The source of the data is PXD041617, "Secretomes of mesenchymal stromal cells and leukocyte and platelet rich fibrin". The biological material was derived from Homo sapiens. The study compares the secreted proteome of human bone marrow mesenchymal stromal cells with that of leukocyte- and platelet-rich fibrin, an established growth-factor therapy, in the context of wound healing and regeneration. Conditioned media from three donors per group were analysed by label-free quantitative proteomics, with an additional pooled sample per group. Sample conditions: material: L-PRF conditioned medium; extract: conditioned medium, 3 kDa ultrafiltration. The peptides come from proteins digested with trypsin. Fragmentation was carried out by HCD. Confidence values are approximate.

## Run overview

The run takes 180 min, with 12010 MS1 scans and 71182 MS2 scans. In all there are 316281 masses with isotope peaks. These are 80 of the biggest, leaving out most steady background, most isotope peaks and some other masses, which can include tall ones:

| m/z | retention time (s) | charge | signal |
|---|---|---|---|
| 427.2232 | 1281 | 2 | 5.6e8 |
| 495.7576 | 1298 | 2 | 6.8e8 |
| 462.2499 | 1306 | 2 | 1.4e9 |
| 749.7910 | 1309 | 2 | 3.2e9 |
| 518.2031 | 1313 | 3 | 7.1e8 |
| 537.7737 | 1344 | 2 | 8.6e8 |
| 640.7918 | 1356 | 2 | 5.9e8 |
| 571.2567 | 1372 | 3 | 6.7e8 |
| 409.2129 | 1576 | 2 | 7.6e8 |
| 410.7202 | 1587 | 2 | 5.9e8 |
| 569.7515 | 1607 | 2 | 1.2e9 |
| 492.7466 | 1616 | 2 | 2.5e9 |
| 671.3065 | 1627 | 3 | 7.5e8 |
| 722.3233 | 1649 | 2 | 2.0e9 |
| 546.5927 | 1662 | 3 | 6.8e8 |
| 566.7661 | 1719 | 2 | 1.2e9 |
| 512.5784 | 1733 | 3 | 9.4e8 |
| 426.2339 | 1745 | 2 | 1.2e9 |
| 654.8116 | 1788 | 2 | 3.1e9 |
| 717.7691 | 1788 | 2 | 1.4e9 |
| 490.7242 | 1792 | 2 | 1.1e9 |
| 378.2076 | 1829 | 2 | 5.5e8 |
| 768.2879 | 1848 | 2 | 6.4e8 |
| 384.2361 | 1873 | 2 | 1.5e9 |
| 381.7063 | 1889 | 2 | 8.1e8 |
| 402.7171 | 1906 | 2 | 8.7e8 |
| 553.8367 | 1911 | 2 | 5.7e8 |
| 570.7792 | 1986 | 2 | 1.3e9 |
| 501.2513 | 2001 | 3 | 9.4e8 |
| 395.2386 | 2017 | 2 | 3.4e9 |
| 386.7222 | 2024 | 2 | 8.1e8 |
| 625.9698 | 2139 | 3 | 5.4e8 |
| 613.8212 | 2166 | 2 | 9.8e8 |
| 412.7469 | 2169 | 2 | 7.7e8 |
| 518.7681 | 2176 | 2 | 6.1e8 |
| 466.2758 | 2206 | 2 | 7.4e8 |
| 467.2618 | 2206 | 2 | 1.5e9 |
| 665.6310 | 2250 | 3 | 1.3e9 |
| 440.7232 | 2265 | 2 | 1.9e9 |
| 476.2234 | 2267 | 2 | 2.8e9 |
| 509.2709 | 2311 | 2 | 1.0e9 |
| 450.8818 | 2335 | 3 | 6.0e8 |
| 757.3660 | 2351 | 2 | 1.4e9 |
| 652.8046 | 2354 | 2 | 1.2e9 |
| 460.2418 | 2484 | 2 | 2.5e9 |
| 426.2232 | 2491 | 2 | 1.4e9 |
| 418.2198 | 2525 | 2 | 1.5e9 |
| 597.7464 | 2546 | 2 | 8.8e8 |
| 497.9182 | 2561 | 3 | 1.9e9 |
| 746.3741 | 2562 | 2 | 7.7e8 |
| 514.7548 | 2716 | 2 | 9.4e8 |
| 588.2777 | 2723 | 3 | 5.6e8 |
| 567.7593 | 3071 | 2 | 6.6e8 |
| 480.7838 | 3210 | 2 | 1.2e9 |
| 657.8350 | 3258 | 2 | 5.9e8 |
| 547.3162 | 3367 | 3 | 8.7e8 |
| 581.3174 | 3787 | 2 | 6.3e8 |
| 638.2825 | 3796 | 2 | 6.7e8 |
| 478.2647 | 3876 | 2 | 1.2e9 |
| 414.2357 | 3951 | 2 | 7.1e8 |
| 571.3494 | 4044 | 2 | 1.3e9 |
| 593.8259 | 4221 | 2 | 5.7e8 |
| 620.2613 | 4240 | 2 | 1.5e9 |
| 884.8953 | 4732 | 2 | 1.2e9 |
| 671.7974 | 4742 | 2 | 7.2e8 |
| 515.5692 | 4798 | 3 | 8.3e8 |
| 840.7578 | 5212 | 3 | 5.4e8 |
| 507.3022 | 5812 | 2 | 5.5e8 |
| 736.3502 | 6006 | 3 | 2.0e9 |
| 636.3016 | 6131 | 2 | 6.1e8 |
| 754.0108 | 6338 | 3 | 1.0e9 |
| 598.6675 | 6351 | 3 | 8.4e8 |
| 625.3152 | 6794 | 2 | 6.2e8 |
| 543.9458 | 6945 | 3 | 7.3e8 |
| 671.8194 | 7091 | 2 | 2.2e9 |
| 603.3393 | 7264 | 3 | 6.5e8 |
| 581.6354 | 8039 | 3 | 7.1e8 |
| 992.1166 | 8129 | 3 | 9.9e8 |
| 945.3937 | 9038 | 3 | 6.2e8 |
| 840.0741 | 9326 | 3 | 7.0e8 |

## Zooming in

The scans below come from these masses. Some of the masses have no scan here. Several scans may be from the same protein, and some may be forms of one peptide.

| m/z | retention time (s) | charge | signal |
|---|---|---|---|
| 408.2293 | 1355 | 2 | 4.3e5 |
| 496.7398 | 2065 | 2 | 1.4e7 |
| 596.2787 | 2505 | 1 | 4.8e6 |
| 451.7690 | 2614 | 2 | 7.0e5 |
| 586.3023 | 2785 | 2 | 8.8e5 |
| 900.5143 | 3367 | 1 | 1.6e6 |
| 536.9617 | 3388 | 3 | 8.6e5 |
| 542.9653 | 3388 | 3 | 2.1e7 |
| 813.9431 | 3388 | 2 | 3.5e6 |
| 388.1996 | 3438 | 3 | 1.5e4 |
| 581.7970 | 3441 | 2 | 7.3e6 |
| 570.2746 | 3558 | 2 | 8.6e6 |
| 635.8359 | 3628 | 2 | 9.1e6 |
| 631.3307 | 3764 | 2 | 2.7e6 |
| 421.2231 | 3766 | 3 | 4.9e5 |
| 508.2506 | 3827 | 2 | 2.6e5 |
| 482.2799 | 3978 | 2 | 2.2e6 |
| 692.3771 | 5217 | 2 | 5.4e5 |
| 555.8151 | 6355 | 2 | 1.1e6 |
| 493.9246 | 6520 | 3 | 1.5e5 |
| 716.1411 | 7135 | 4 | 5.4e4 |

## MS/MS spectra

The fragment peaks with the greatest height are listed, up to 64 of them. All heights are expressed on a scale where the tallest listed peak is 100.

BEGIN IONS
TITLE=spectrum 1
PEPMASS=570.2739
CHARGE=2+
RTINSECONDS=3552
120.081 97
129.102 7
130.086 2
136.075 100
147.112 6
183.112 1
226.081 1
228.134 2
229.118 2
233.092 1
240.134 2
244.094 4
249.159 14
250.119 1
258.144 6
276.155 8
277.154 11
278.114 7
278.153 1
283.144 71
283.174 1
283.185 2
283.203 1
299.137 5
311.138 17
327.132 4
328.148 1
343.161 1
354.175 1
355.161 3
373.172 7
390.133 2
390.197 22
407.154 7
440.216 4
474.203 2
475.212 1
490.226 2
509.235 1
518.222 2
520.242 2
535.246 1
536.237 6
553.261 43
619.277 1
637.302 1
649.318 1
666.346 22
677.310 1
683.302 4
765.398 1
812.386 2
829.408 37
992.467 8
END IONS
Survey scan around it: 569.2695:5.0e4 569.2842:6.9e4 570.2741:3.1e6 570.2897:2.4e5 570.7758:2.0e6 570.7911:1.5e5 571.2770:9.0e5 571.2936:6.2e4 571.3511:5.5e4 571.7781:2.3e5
Putative peptide: FYYIYNEK (prob. 0.99)
Source protein: Complement C3 (C3, P01024)
Labelled peaks: 120.081 = Imm-F, 129.102 = y1-H2O, 130.086 = y1-NH3, 136.075 = Imm-Y, 147.112 = y1, 226.081 = NE-H2O internal, 244.094 = NE internal, 249.159 = YI-CO internal, 250.119 = YN-CO internal, 258.144 = y2-H2O, 276.155 = y2, 277.154 = YI internal, 278.114 = YN internal, 283.144 = a2, 299.137 = YY-CO internal, 311.138 = b2, 327.132 = YY internal, 373.172 = y3-NH3, 390.197 = y3, 407.154 = YNE internal, 440.216 = YYI internal, 474.203 = b3, 520.242 = IYNE internal, 535.246 = y4-H2O, 536.237 = y4-NH3, 553.261 = y4, 649.318 = y5-NH3, 666.346 = y5, 812.386 = y6-NH3, 829.408 = y6, 992.467 = y7

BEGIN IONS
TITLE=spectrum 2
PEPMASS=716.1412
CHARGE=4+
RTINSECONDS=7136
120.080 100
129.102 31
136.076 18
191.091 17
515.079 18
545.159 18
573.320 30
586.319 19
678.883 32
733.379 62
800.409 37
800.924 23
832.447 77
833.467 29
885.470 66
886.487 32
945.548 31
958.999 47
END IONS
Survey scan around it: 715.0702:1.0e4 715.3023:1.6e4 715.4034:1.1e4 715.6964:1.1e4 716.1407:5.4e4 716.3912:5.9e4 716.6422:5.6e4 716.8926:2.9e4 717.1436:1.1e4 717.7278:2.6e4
Putative peptide: KVEGTAFVIFGIQDGEQRISLPESLK (prob. 0.90)
Source protein: Complement C3 (C3, P01024)
Labelled peaks: 120.080 = Imm-F, 129.102 = y1-H2O, 573.320 = y5, 586.319 = b6, 678.883 = y12++, 733.379 = b7, 800.409 = y14++, 832.447 = b8, 885.470 = y16++, 945.548 = b9, 958.999 = y17++

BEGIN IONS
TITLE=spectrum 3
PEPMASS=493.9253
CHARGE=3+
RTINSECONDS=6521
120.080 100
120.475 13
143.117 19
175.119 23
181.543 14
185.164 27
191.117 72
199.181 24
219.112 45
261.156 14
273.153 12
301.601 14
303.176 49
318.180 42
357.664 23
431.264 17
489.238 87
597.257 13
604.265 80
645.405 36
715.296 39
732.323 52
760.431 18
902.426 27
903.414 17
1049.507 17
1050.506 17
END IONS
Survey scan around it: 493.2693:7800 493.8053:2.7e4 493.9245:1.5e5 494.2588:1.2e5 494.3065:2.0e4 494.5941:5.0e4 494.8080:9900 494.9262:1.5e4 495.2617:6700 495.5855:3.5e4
Putative peptide: AFVIFGIQDGEQR (prob. 0.99)
Source protein: Complement C3 (C3, P01024)
Labelled peaks: 120.080 = Imm-F, 175.119 = y1, 191.117 = a2, 219.112 = b2, 261.156 = IF internal, 303.176 = y2, 318.180 = b3, 357.664 = y6-H2O++, 431.264 = b4, 489.238 = y4, 604.265 = y5, 715.296 = y6-NH3, 732.323 = y6, 902.426 = y8, 1049.507 = y9, 1050.506 = y9 isotope

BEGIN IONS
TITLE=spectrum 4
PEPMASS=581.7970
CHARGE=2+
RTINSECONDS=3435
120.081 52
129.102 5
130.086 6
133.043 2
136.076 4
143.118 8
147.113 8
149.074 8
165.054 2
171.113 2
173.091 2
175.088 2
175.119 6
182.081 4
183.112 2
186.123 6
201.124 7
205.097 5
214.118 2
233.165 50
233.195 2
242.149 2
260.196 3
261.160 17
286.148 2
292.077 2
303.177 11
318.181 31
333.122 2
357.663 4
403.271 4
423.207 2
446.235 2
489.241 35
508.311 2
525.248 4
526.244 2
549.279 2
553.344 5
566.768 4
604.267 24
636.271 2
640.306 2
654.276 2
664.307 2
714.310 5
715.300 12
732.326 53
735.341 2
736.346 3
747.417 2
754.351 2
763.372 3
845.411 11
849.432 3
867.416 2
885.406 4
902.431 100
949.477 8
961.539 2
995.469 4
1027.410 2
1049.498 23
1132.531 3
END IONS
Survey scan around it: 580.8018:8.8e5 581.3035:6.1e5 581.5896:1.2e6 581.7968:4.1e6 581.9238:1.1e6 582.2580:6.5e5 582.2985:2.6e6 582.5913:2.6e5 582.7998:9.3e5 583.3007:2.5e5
Relative to scan 3, the neutral mass is about 317.17 Da lighter. The peaks in common include scan 3's y1, y2, y4, y5, y6, y8 and y9.
Putative peptide: IFGIQDGEQR (prob. 0.99)
Source protein: Complement C3 (C3, P01024)
Labelled peaks: 120.081 = Imm-F, 143.118 = GI-CO internal, 171.113 = GI internal, 175.119 = y1, 205.097 = FG internal, 233.165 = a2, 242.149 = IQ internal, 261.160 = b2, 286.148 = y2-NH3, 303.177 = y2, 318.181 = b3, 357.663 = y6-H2O++, 423.207 = y7++, 489.241 = y4, 525.248 = y9++, 604.267 = y5, 714.310 = y6-H2O, 715.300 = y6-NH3, 732.326 = y6, 845.411 = y7, 885.406 = y8-NH3, 902.431 = y8, 1049.498 = y9

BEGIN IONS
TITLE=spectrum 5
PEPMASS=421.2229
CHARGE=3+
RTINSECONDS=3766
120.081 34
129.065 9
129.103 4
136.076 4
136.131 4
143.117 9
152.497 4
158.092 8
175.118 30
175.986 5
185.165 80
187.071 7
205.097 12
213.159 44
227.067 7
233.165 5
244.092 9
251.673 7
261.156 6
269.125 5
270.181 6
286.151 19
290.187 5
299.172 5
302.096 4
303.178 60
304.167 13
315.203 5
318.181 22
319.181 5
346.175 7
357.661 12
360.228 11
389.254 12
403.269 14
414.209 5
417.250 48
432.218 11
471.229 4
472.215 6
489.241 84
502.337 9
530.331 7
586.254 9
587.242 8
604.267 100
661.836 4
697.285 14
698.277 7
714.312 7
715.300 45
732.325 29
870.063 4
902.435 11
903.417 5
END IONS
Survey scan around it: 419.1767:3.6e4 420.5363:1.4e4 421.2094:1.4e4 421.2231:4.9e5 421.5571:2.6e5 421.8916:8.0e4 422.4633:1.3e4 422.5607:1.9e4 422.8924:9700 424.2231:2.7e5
Relative to scan 4, this peptide measures about 99.07 Da heavier. Recurring here: scan 4's y1, y2, y4, y5, y6 and y8. Moved by the same mass: scan 4's b2 to 360.228 (b3 here), b3 to 417.250 (b4 here).
Putative peptide: VIFGIQDGEQR (prob. 0.99)
Source protein: Complement C3 (C3, P01024)
Labelled peaks: 120.081 = Imm-F, 158.092 = y1-NH3, 175.118 = y1, 185.165 = a2, 187.071 = GE internal, 205.097 = FG internal, 213.159 = b2, 244.092 = QD internal, 286.151 = y2-NH3, 299.172 = GIQ internal, 302.096 = DGE internal, 303.178 = y2, 318.181 = IFG internal, 357.661 = y6-H2O++, 360.228 = b3, 389.254 = a4, 414.209 = y3-H2O, 417.250 = b4, 432.218 = y3, 471.229 = y4-H2O, 472.215 = y4-NH3, 489.241 = y4, 502.337 = a5, 530.331 = b5, 586.254 = y5-H2O, 587.242 = y5-NH3, 604.267 = y5, 714.312 = y6-H2O, 715.300 = y6-NH3, 732.325 = y6, 902.435 = y8

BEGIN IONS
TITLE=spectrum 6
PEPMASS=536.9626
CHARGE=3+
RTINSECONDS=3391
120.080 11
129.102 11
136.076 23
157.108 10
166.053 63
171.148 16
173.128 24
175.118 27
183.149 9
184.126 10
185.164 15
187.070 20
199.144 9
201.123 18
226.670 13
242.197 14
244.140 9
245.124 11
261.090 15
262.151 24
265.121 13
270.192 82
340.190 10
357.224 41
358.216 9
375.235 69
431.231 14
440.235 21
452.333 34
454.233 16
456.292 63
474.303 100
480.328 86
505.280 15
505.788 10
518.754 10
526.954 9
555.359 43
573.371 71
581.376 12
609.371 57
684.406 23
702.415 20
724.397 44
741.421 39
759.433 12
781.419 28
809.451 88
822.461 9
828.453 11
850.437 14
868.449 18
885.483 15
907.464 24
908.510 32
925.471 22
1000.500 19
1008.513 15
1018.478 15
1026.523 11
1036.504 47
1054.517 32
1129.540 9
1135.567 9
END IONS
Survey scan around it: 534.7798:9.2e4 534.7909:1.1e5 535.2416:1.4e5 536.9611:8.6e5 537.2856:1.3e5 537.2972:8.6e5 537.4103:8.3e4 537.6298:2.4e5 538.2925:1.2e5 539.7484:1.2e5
Putative peptide: RIPIEDGS(-h2o)GEVVLSR (prob. 0.45); alternatively RIPIEDGSGE(-h2o)VVLSR (prob. 0.35); alternatively anything else (prob. 0.20)
Source protein: Complement C3 (C3, P01024), if the peptide is right
Labelled peaks, assuming the first: 157.108 = y1-H2O, 171.148 = VV-CO internal, 173.128 = LS-CO internal, 175.118 = y1, 184.126 = b3++, 187.070 = GE internal, 199.144 = VV internal, 201.123 = LS internal, 242.197 = a2, 244.140 = y2-H2O, 245.124 = y2-NH3, 262.151 = y2, 270.192 = b2, 357.224 = y3-H2O, 375.235 = y3, 452.333 = a4, 454.233 = b9++, 456.292 = y4-H2O, 474.303 = y4, 480.328 = b4, 518.754 = b10++, 555.359 = y5-H2O, 573.371 = y5, 581.376 = a5, 609.371 = b5, 684.406 = y6-H2O, 702.415 = y6, 724.397 = b6, 741.421 = y7-H2O, 759.433 = y7, 781.419 = b7, 828.453 = y8, 850.437 = b8, 868.449 = y9-NH3, 885.483 = y9, 907.464 = b9, 1000.500 = y10, 1008.513 = a10, 1036.504 = b10, 1129.540 = y11, 1135.567 = b11

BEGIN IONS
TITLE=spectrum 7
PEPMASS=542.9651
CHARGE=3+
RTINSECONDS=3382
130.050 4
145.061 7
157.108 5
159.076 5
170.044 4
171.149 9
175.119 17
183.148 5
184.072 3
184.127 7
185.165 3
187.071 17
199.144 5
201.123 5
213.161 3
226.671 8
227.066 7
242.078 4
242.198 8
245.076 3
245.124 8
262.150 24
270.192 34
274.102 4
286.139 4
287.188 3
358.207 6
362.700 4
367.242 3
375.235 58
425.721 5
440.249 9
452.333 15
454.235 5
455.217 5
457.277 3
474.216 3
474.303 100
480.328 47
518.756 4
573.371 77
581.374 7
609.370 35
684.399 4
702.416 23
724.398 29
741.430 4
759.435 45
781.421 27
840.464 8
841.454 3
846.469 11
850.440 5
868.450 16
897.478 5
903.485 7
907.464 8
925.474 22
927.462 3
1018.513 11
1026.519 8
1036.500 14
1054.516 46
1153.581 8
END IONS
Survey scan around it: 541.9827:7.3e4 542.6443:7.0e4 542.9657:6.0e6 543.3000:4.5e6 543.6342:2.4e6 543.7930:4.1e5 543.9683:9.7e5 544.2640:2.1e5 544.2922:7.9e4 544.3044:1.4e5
Putative peptide: RIPIEDGSGEVVLSR (prob. 0.99)
Source protein: Complement C3 (C3, P01024)
Labelled peaks: 145.061 = GS internal, 157.108 = y1-H2O, 159.076 = GE-CO internal, 171.149 = VV-CO internal, 175.119 = y1, 184.127 = b3++, 185.165 = VL-CO internal, 187.071 = GE internal, 199.144 = VV internal, 201.123 = LS internal, 213.161 = VL internal, 227.066 = ED-H2O internal, 242.198 = a2, 245.076 = ED internal, 245.124 = y2-NH3, 262.150 = y2, 270.192 = b2, 274.102 = SGE internal, 286.139 = GEV internal, 287.188 = y5++, 358.207 = y3-NH3, 362.700 = b6++, 367.242 = b3, 375.235 = y3, 425.721 = b8-H2O++, 452.333 = a4, 454.235 = b9-H2O++, 457.277 = y4-NH3, 474.303 = y4, 480.328 = b4, 518.756 = b10-H2O++, 573.371 = y5, 581.374 = a5, 609.370 = b5, 684.399 = y6-H2O, 702.416 = y6, 724.398 = b6, 741.430 = y7-H2O, 759.435 = y7, 781.421 = b7, 846.469 = y8, 850.440 = b8-H2O, 868.450 = b8, 897.478 = a9, 903.485 = y9, 907.464 = b9-H2O, 925.474 = b9, 1018.513 = y10, 1026.519 = a10, 1036.500 = b10-H2O, 1054.516 = b10, 1153.581 = b11

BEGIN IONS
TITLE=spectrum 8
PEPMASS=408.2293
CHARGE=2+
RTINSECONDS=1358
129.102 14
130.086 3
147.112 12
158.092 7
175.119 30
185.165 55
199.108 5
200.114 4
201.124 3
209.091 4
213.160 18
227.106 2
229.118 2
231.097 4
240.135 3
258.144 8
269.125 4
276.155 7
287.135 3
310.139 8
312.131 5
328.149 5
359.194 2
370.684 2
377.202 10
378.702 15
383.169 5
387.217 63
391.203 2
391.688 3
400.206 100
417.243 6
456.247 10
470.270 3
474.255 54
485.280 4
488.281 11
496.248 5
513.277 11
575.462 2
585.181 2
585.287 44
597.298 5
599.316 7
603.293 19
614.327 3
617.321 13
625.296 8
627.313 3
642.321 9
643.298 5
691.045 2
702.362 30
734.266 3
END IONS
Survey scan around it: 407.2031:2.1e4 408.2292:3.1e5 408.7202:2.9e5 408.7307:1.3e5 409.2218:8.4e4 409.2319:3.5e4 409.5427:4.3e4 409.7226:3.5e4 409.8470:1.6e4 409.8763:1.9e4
Putative peptide: IVEPTEK (prob. 0.99)
Source protein: Complement C3 (C3, P01024)
Labelled peaks: 129.102 = y1-H2O, 130.086 = y1-NH3, 147.112 = y1, 185.165 = a2, 199.108 = PT internal, 213.160 = b2, 229.118 = y4-NH3++, 231.097 = TE internal, 258.144 = y2-H2O, 276.155 = y2, 310.139 = EPT-H2O internal, 328.149 = EPT internal, 359.194 = y3-H2O, 377.202 = y3, 456.247 = y4-H2O, 474.255 = y4, 585.287 = y5-H2O, 603.293 = y5, 702.362 = y6

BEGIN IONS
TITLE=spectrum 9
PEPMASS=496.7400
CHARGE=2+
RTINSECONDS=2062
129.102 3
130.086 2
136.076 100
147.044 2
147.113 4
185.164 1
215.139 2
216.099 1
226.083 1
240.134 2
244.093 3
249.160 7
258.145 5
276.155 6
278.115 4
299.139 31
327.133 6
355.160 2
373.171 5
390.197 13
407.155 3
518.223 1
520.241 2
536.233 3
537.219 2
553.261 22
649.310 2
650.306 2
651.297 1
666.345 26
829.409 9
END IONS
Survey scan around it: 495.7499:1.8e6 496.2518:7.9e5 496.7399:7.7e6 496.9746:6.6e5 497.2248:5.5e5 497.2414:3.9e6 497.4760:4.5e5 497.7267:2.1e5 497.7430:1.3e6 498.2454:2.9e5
Against scan 1, this peptide measures about 147.07 Da lighter. Shared peaks include that scan's y1, y2, y3, y4, y5 and y6. Moved by the same mass: scan 1's b3 to 327.133 (b2 here).
Putative peptide: YYIYNEK (prob. 0.99)
Source protein: Complement C3 (C3, P01024)
Labelled peaks: 129.102 = y1-H2O, 130.086 = y1-NH3, 136.076 = Imm-Y, 147.113 = y1, 216.099 = NE-CO internal, 226.083 = NE-H2O internal, 244.093 = NE internal, 258.145 = y2-H2O, 276.155 = y2, 278.115 = YN internal, 299.139 = a2, 327.133 = b2, 373.171 = y3-NH3, 390.197 = y3, 407.155 = YNE internal, 520.241 = IYNE internal, 536.233 = y4-NH3, 553.261 = y4, 666.345 = y5, 829.409 = y6

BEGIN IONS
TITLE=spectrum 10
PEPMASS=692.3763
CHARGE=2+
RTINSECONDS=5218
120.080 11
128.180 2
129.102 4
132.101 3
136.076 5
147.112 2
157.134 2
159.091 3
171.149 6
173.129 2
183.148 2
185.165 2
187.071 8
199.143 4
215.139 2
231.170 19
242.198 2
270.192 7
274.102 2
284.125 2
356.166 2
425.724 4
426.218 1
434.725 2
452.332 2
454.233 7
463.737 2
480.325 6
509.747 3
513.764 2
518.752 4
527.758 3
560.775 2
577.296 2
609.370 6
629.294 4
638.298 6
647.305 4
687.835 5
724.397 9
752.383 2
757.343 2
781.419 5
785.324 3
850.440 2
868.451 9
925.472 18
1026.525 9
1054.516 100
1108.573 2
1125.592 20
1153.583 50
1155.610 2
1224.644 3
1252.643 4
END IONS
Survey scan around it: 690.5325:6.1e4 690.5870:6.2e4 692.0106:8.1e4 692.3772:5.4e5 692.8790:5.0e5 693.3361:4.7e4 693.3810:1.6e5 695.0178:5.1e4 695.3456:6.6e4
Compared with scan 7, the neutral mass is about 243.14 Da lighter. Shared peaks include that scan's b4, b5, b6, b7, b8, b9, b10 and b11. Moved by the same mass: that scan's y3 to 132.101 (y1 here), y4 to 231.170 (y2 here).
Putative peptide: RIPIEDGSGEVVL (prob. 0.99)
Source protein: Complement C3 (C3, P01024)
Labelled peaks: 132.101 = y1, 171.149 = VV-CO internal, 187.071 = GE internal, 199.143 = VV internal, 231.170 = y2, 242.198 = a2, 270.192 = b2, 274.102 = SGE internal, 425.724 = b8-H2O++, 426.218 = b8-NH3++, 434.725 = b8++, 452.332 = a4, 454.233 = b9-H2O++, 480.325 = b4, 518.752 = b10-H2O++, 527.758 = b10++, 577.296 = b11++, 609.370 = b5, 724.397 = b6, 781.419 = b7, 850.440 = b8-H2O, 868.451 = b8, 925.472 = b9, 1026.525 = a10, 1054.516 = b10, 1125.592 = a11, 1153.583 = b11, 1252.643 = b12

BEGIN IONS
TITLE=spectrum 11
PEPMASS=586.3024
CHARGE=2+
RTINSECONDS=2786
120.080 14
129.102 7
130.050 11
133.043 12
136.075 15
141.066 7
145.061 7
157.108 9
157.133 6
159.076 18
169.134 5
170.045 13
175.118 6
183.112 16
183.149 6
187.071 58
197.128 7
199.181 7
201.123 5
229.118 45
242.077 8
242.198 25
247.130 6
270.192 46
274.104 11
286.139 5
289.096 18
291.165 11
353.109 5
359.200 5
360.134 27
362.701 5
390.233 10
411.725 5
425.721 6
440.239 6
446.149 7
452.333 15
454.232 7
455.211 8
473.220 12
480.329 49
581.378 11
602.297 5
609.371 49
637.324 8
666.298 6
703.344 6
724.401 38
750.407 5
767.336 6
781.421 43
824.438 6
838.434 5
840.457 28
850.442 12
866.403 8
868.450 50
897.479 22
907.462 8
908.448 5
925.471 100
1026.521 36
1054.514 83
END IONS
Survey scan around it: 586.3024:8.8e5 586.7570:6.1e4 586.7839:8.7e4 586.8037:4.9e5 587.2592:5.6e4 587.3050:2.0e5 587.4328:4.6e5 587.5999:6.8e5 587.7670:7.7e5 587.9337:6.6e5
Compared with scan 10, the neutral mass is about 212.15 Da lighter. Recurring here: scan 10's b2, b4, b5, b6, b7, b8, b9 and b10.
Putative peptide: RIPIEDGSGEV (prob. 0.99)
Source protein: Complement C3 (C3, P01024)
Labelled peaks: 145.061 = GS internal, 159.076 = GE-CO internal, 187.071 = GE internal, 229.118 = y2-H2O, 242.198 = a2, 247.130 = y2, 270.192 = b2, 274.104 = SGE internal, 286.139 = y3-H2O, 362.701 = b6++, 425.721 = b8-H2O++, 452.333 = a4, 454.232 = b9-H2O++, 455.211 = PIED internal, 480.329 = b4, 581.378 = a5, 609.371 = b5, 724.401 = b6, 781.421 = b7, 840.457 = a8, 850.442 = b8-H2O, 868.450 = b8, 897.479 = a9, 907.462 = b9-H2O, 908.448 = b9-NH3, 925.471 = b9, 1026.521 = a10, 1054.514 = b10

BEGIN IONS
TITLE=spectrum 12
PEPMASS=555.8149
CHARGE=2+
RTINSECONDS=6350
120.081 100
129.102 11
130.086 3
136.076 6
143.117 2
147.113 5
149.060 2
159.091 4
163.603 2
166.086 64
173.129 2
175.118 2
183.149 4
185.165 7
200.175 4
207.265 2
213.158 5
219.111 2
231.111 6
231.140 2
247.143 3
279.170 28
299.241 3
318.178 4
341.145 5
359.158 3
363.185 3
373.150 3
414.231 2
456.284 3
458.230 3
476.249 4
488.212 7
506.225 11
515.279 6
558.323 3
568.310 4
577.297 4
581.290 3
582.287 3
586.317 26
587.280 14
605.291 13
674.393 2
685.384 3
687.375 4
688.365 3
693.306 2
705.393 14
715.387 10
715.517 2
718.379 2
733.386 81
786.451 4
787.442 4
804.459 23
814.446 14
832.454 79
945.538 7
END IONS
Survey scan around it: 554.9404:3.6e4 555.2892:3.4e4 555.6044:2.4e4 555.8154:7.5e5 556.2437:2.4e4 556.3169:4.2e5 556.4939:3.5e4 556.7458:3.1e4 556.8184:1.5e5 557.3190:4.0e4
Against scan 2, this peptide measures about 1750.92 Da lighter. The peaks in common include that scan's b6, b7, b8 and b9.
Putative peptide: KVEGTAFVIF (prob. 0.99)
Source protein: Complement C3 (C3, P01024)
Labelled peaks: 120.081 = Imm-F, 166.086 = y1, 185.165 = VI-CO internal, 200.175 = a2, 213.158 = VI internal, 219.111 = AF internal, 247.143 = FV internal, 279.170 = y2, 318.178 = AFV internal, 359.158 = EGTA internal, 414.231 = b4, 515.279 = b5, 558.323 = a6, 568.310 = b6-H2O, 586.317 = b6, 705.393 = a7, 733.386 = b7, 804.459 = a8, 814.446 = b8-H2O, 832.454 = b8, 945.538 = b9

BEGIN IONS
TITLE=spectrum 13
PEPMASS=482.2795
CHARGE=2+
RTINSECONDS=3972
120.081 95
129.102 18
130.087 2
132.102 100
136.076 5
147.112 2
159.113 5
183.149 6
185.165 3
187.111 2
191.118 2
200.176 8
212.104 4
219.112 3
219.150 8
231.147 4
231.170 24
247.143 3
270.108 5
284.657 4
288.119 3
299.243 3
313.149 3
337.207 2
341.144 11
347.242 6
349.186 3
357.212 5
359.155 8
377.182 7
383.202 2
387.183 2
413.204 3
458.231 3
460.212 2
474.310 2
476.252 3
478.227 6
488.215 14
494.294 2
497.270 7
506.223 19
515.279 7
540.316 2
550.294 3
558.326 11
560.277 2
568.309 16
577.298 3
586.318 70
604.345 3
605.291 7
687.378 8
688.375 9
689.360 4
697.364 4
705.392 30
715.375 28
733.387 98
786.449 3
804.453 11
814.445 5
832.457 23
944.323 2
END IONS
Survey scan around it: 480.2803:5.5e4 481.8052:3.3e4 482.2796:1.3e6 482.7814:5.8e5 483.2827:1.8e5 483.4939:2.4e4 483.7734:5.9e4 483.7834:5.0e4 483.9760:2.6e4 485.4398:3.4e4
Against scan 12, this peptide measures about 147.07 Da lighter. The peaks in common include scan 12's b5, b6, b7 and b8. Shifted by that mass: that scan's y2 to 132.102 (y1 here).
Putative peptide: KVEGTAFVI (prob. 0.99)
Source protein: Complement C3 (C3, P01024)
Labelled peaks: 120.081 = Imm-F, 132.102 = y1, 191.118 = AF-CO internal, 200.176 = a2, 219.112 = AF internal, 219.150 = FV-CO internal, 231.170 = y2, 247.143 = FV internal, 270.108 = EGT-H2O internal, 284.657 = b6-H2O++, 288.119 = EGT internal, 357.212 = b3, 359.155 = EGTA internal, 377.182 = GTAF internal, 497.270 = b5-H2O, 515.279 = b5, 558.326 = a6, 568.309 = b6-H2O, 586.318 = b6, 705.392 = a7, 715.375 = b7-H2O, 733.387 = b7, 814.445 = b8-H2O, 832.457 = b8

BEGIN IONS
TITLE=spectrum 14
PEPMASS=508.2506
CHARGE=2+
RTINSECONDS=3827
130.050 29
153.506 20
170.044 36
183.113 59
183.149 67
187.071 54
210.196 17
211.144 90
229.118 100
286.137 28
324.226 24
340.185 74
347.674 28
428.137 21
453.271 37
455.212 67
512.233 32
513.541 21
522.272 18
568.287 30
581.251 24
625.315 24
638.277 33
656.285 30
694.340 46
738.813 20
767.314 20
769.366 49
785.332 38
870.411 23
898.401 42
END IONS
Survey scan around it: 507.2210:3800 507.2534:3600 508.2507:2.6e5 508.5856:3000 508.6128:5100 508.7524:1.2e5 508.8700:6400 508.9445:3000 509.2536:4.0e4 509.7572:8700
Compared with scan 11, this peptide measures about 156.10 Da lighter. Shifted by that mass: that scan's b4 to 324.226 (b3 here), b5 to 453.271 (b4 here), b6 to 568.287 (b5 here), b7 to 625.315 (b6 here), b9 to 769.366 (b8 here).
Putative peptide: IPIEDGSGEV (prob. 0.95)
Source protein: Complement C3 (C3, P01024)
Labelled peaks: 183.149 = a2, 187.071 = GE internal, 211.144 = b2, 229.118 = y2-H2O, 286.137 = y3-H2O, 324.226 = b3, 340.185 = PIE internal, 453.271 = b4, 455.212 = PIED internal, 512.233 = PIEDG internal, 568.287 = b5, 625.315 = b6, 694.340 = b7-H2O, 769.366 = b8, 870.411 = a9, 898.401 = b9

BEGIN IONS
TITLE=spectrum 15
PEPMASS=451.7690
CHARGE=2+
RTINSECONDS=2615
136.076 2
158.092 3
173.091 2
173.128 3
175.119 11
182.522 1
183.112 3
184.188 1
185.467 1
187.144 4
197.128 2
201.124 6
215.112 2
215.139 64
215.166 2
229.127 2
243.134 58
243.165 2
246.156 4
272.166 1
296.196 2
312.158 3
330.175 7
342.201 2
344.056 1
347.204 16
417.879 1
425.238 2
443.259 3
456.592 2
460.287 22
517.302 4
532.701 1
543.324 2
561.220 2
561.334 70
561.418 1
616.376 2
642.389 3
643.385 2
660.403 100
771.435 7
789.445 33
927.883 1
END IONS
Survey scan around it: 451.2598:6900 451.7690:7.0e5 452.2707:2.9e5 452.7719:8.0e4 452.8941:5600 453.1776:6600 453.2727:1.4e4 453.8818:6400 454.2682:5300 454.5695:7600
Putative peptide: LEVTITAR (prob. 0.99)
Source protein: Complement C3 (C3, P01024)
Labelled peaks: 158.092 = y1-NH3, 173.091 = TA internal, 173.128 = VT-CO internal, 175.119 = y1, 183.112 = VT-H2O internal, 201.124 = VT internal, 215.139 = a2, 229.127 = y2-NH3, 243.134 = b2, 246.156 = y2, 272.166 = y5-H2O++, 330.175 = y3-NH3, 342.201 = b3, 347.204 = y3, 425.238 = b4-H2O, 443.259 = precursor-NH3++, 460.287 = y4, 543.324 = y5-H2O, 561.334 = y5, 642.389 = y6-H2O, 660.403 = y6, 771.435 = y7-H2O, 789.445 = y7

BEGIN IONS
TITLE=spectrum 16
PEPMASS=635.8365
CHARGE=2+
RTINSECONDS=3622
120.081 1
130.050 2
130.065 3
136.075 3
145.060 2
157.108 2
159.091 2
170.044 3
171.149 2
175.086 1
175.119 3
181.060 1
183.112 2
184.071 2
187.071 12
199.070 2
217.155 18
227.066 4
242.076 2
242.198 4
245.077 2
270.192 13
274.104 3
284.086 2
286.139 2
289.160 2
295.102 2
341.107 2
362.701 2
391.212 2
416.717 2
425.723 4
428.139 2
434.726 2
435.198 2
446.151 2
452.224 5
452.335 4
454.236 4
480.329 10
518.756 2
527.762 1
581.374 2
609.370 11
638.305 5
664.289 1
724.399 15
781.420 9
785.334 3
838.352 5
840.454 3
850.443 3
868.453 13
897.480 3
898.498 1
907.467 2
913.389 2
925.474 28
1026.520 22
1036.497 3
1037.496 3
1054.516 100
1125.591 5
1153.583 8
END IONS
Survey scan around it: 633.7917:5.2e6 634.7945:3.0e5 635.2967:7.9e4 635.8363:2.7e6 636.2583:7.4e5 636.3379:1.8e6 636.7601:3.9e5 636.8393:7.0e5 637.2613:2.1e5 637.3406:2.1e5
Against scan 11, this peptide measures about 99.07 Da heavier. The peaks in common include scan 11's b4, b5, b6, b6++, b7, b8, b9 and b10.
Putative peptide: RIPIEDGSGEVV (prob. 0.99)
Source protein: Complement C3 (C3, P01024)
Labelled peaks: 145.060 = GS internal, 187.071 = GE internal, 217.155 = y2, 227.066 = ED-H2O internal, 242.198 = a2, 245.077 = ED internal, 270.192 = b2, 274.104 = SGE internal, 286.139 = GEV internal, 362.701 = b6++, 391.212 = b7++, 425.723 = b8-H2O++, 434.726 = b8++, 452.335 = a4, 454.236 = b9-H2O++, 480.329 = b4, 518.756 = b10-H2O++, 527.762 = b10++, 581.374 = a5, 609.370 = b5, 724.399 = b6, 781.420 = b7, 840.454 = a8, 850.443 = b8-H2O, 868.453 = b8, 897.480 = a9, 907.467 = b9-H2O, 925.474 = b9, 1026.520 = a10, 1036.497 = b10-H2O, 1037.496 = b10-NH3, 1054.516 = b10, 1125.591 = a11, 1153.583 = b11

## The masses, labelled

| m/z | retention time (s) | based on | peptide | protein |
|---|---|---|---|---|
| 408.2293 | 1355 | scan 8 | IVEPTEK | C3 |
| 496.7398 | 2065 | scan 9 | YYIYNEK | C3 |
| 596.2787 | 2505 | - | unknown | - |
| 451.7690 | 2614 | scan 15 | LEVTITAR | C3 |
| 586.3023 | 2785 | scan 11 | RIPIEDGSGEV | C3 |
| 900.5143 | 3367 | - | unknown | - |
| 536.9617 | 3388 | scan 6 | RIPIEDGS(-h2o)GEVVLSR (only a guess) | C3, if the peptide is right |
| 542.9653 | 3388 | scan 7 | RIPIEDGSGEVVLSR | C3 |
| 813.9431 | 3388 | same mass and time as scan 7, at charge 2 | RIPIEDGSGEVVLSR | C3 |
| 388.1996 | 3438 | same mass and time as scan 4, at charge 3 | IFGIQDGEQR | C3 |
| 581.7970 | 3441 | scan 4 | IFGIQDGEQR | C3 |
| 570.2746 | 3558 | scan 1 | FYYIYNEK | C3 |
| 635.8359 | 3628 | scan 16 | RIPIEDGSGEVV | C3 |
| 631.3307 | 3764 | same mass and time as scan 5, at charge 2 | VIFGIQDGEQR | C3 |
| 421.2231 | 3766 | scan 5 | VIFGIQDGEQR | C3 |
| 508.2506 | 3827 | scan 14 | IPIEDGSGEV | C3 |
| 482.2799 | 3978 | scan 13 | KVEGTAFVI | C3 |
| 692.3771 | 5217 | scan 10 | RIPIEDGSGEVVL | C3 |
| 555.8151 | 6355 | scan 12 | KVEGTAFVIF | C3 |
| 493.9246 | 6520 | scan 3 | AFVIFGIQDGEQR | C3 |
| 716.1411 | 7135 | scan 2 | KVEGTAFVIFGIQDGEQRISLPESLK | C3 |

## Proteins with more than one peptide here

- Scans 1, 2, 3, 4, 5, 7, 8, 9, 10, 11, 12, 13, 14, 15 and 16: 15 peptides of Complement C3 (C3, P01024). These scans cover residues 235-249, 251-258 and 264-304 of its 1663 residues. Scan 6 may belong here too.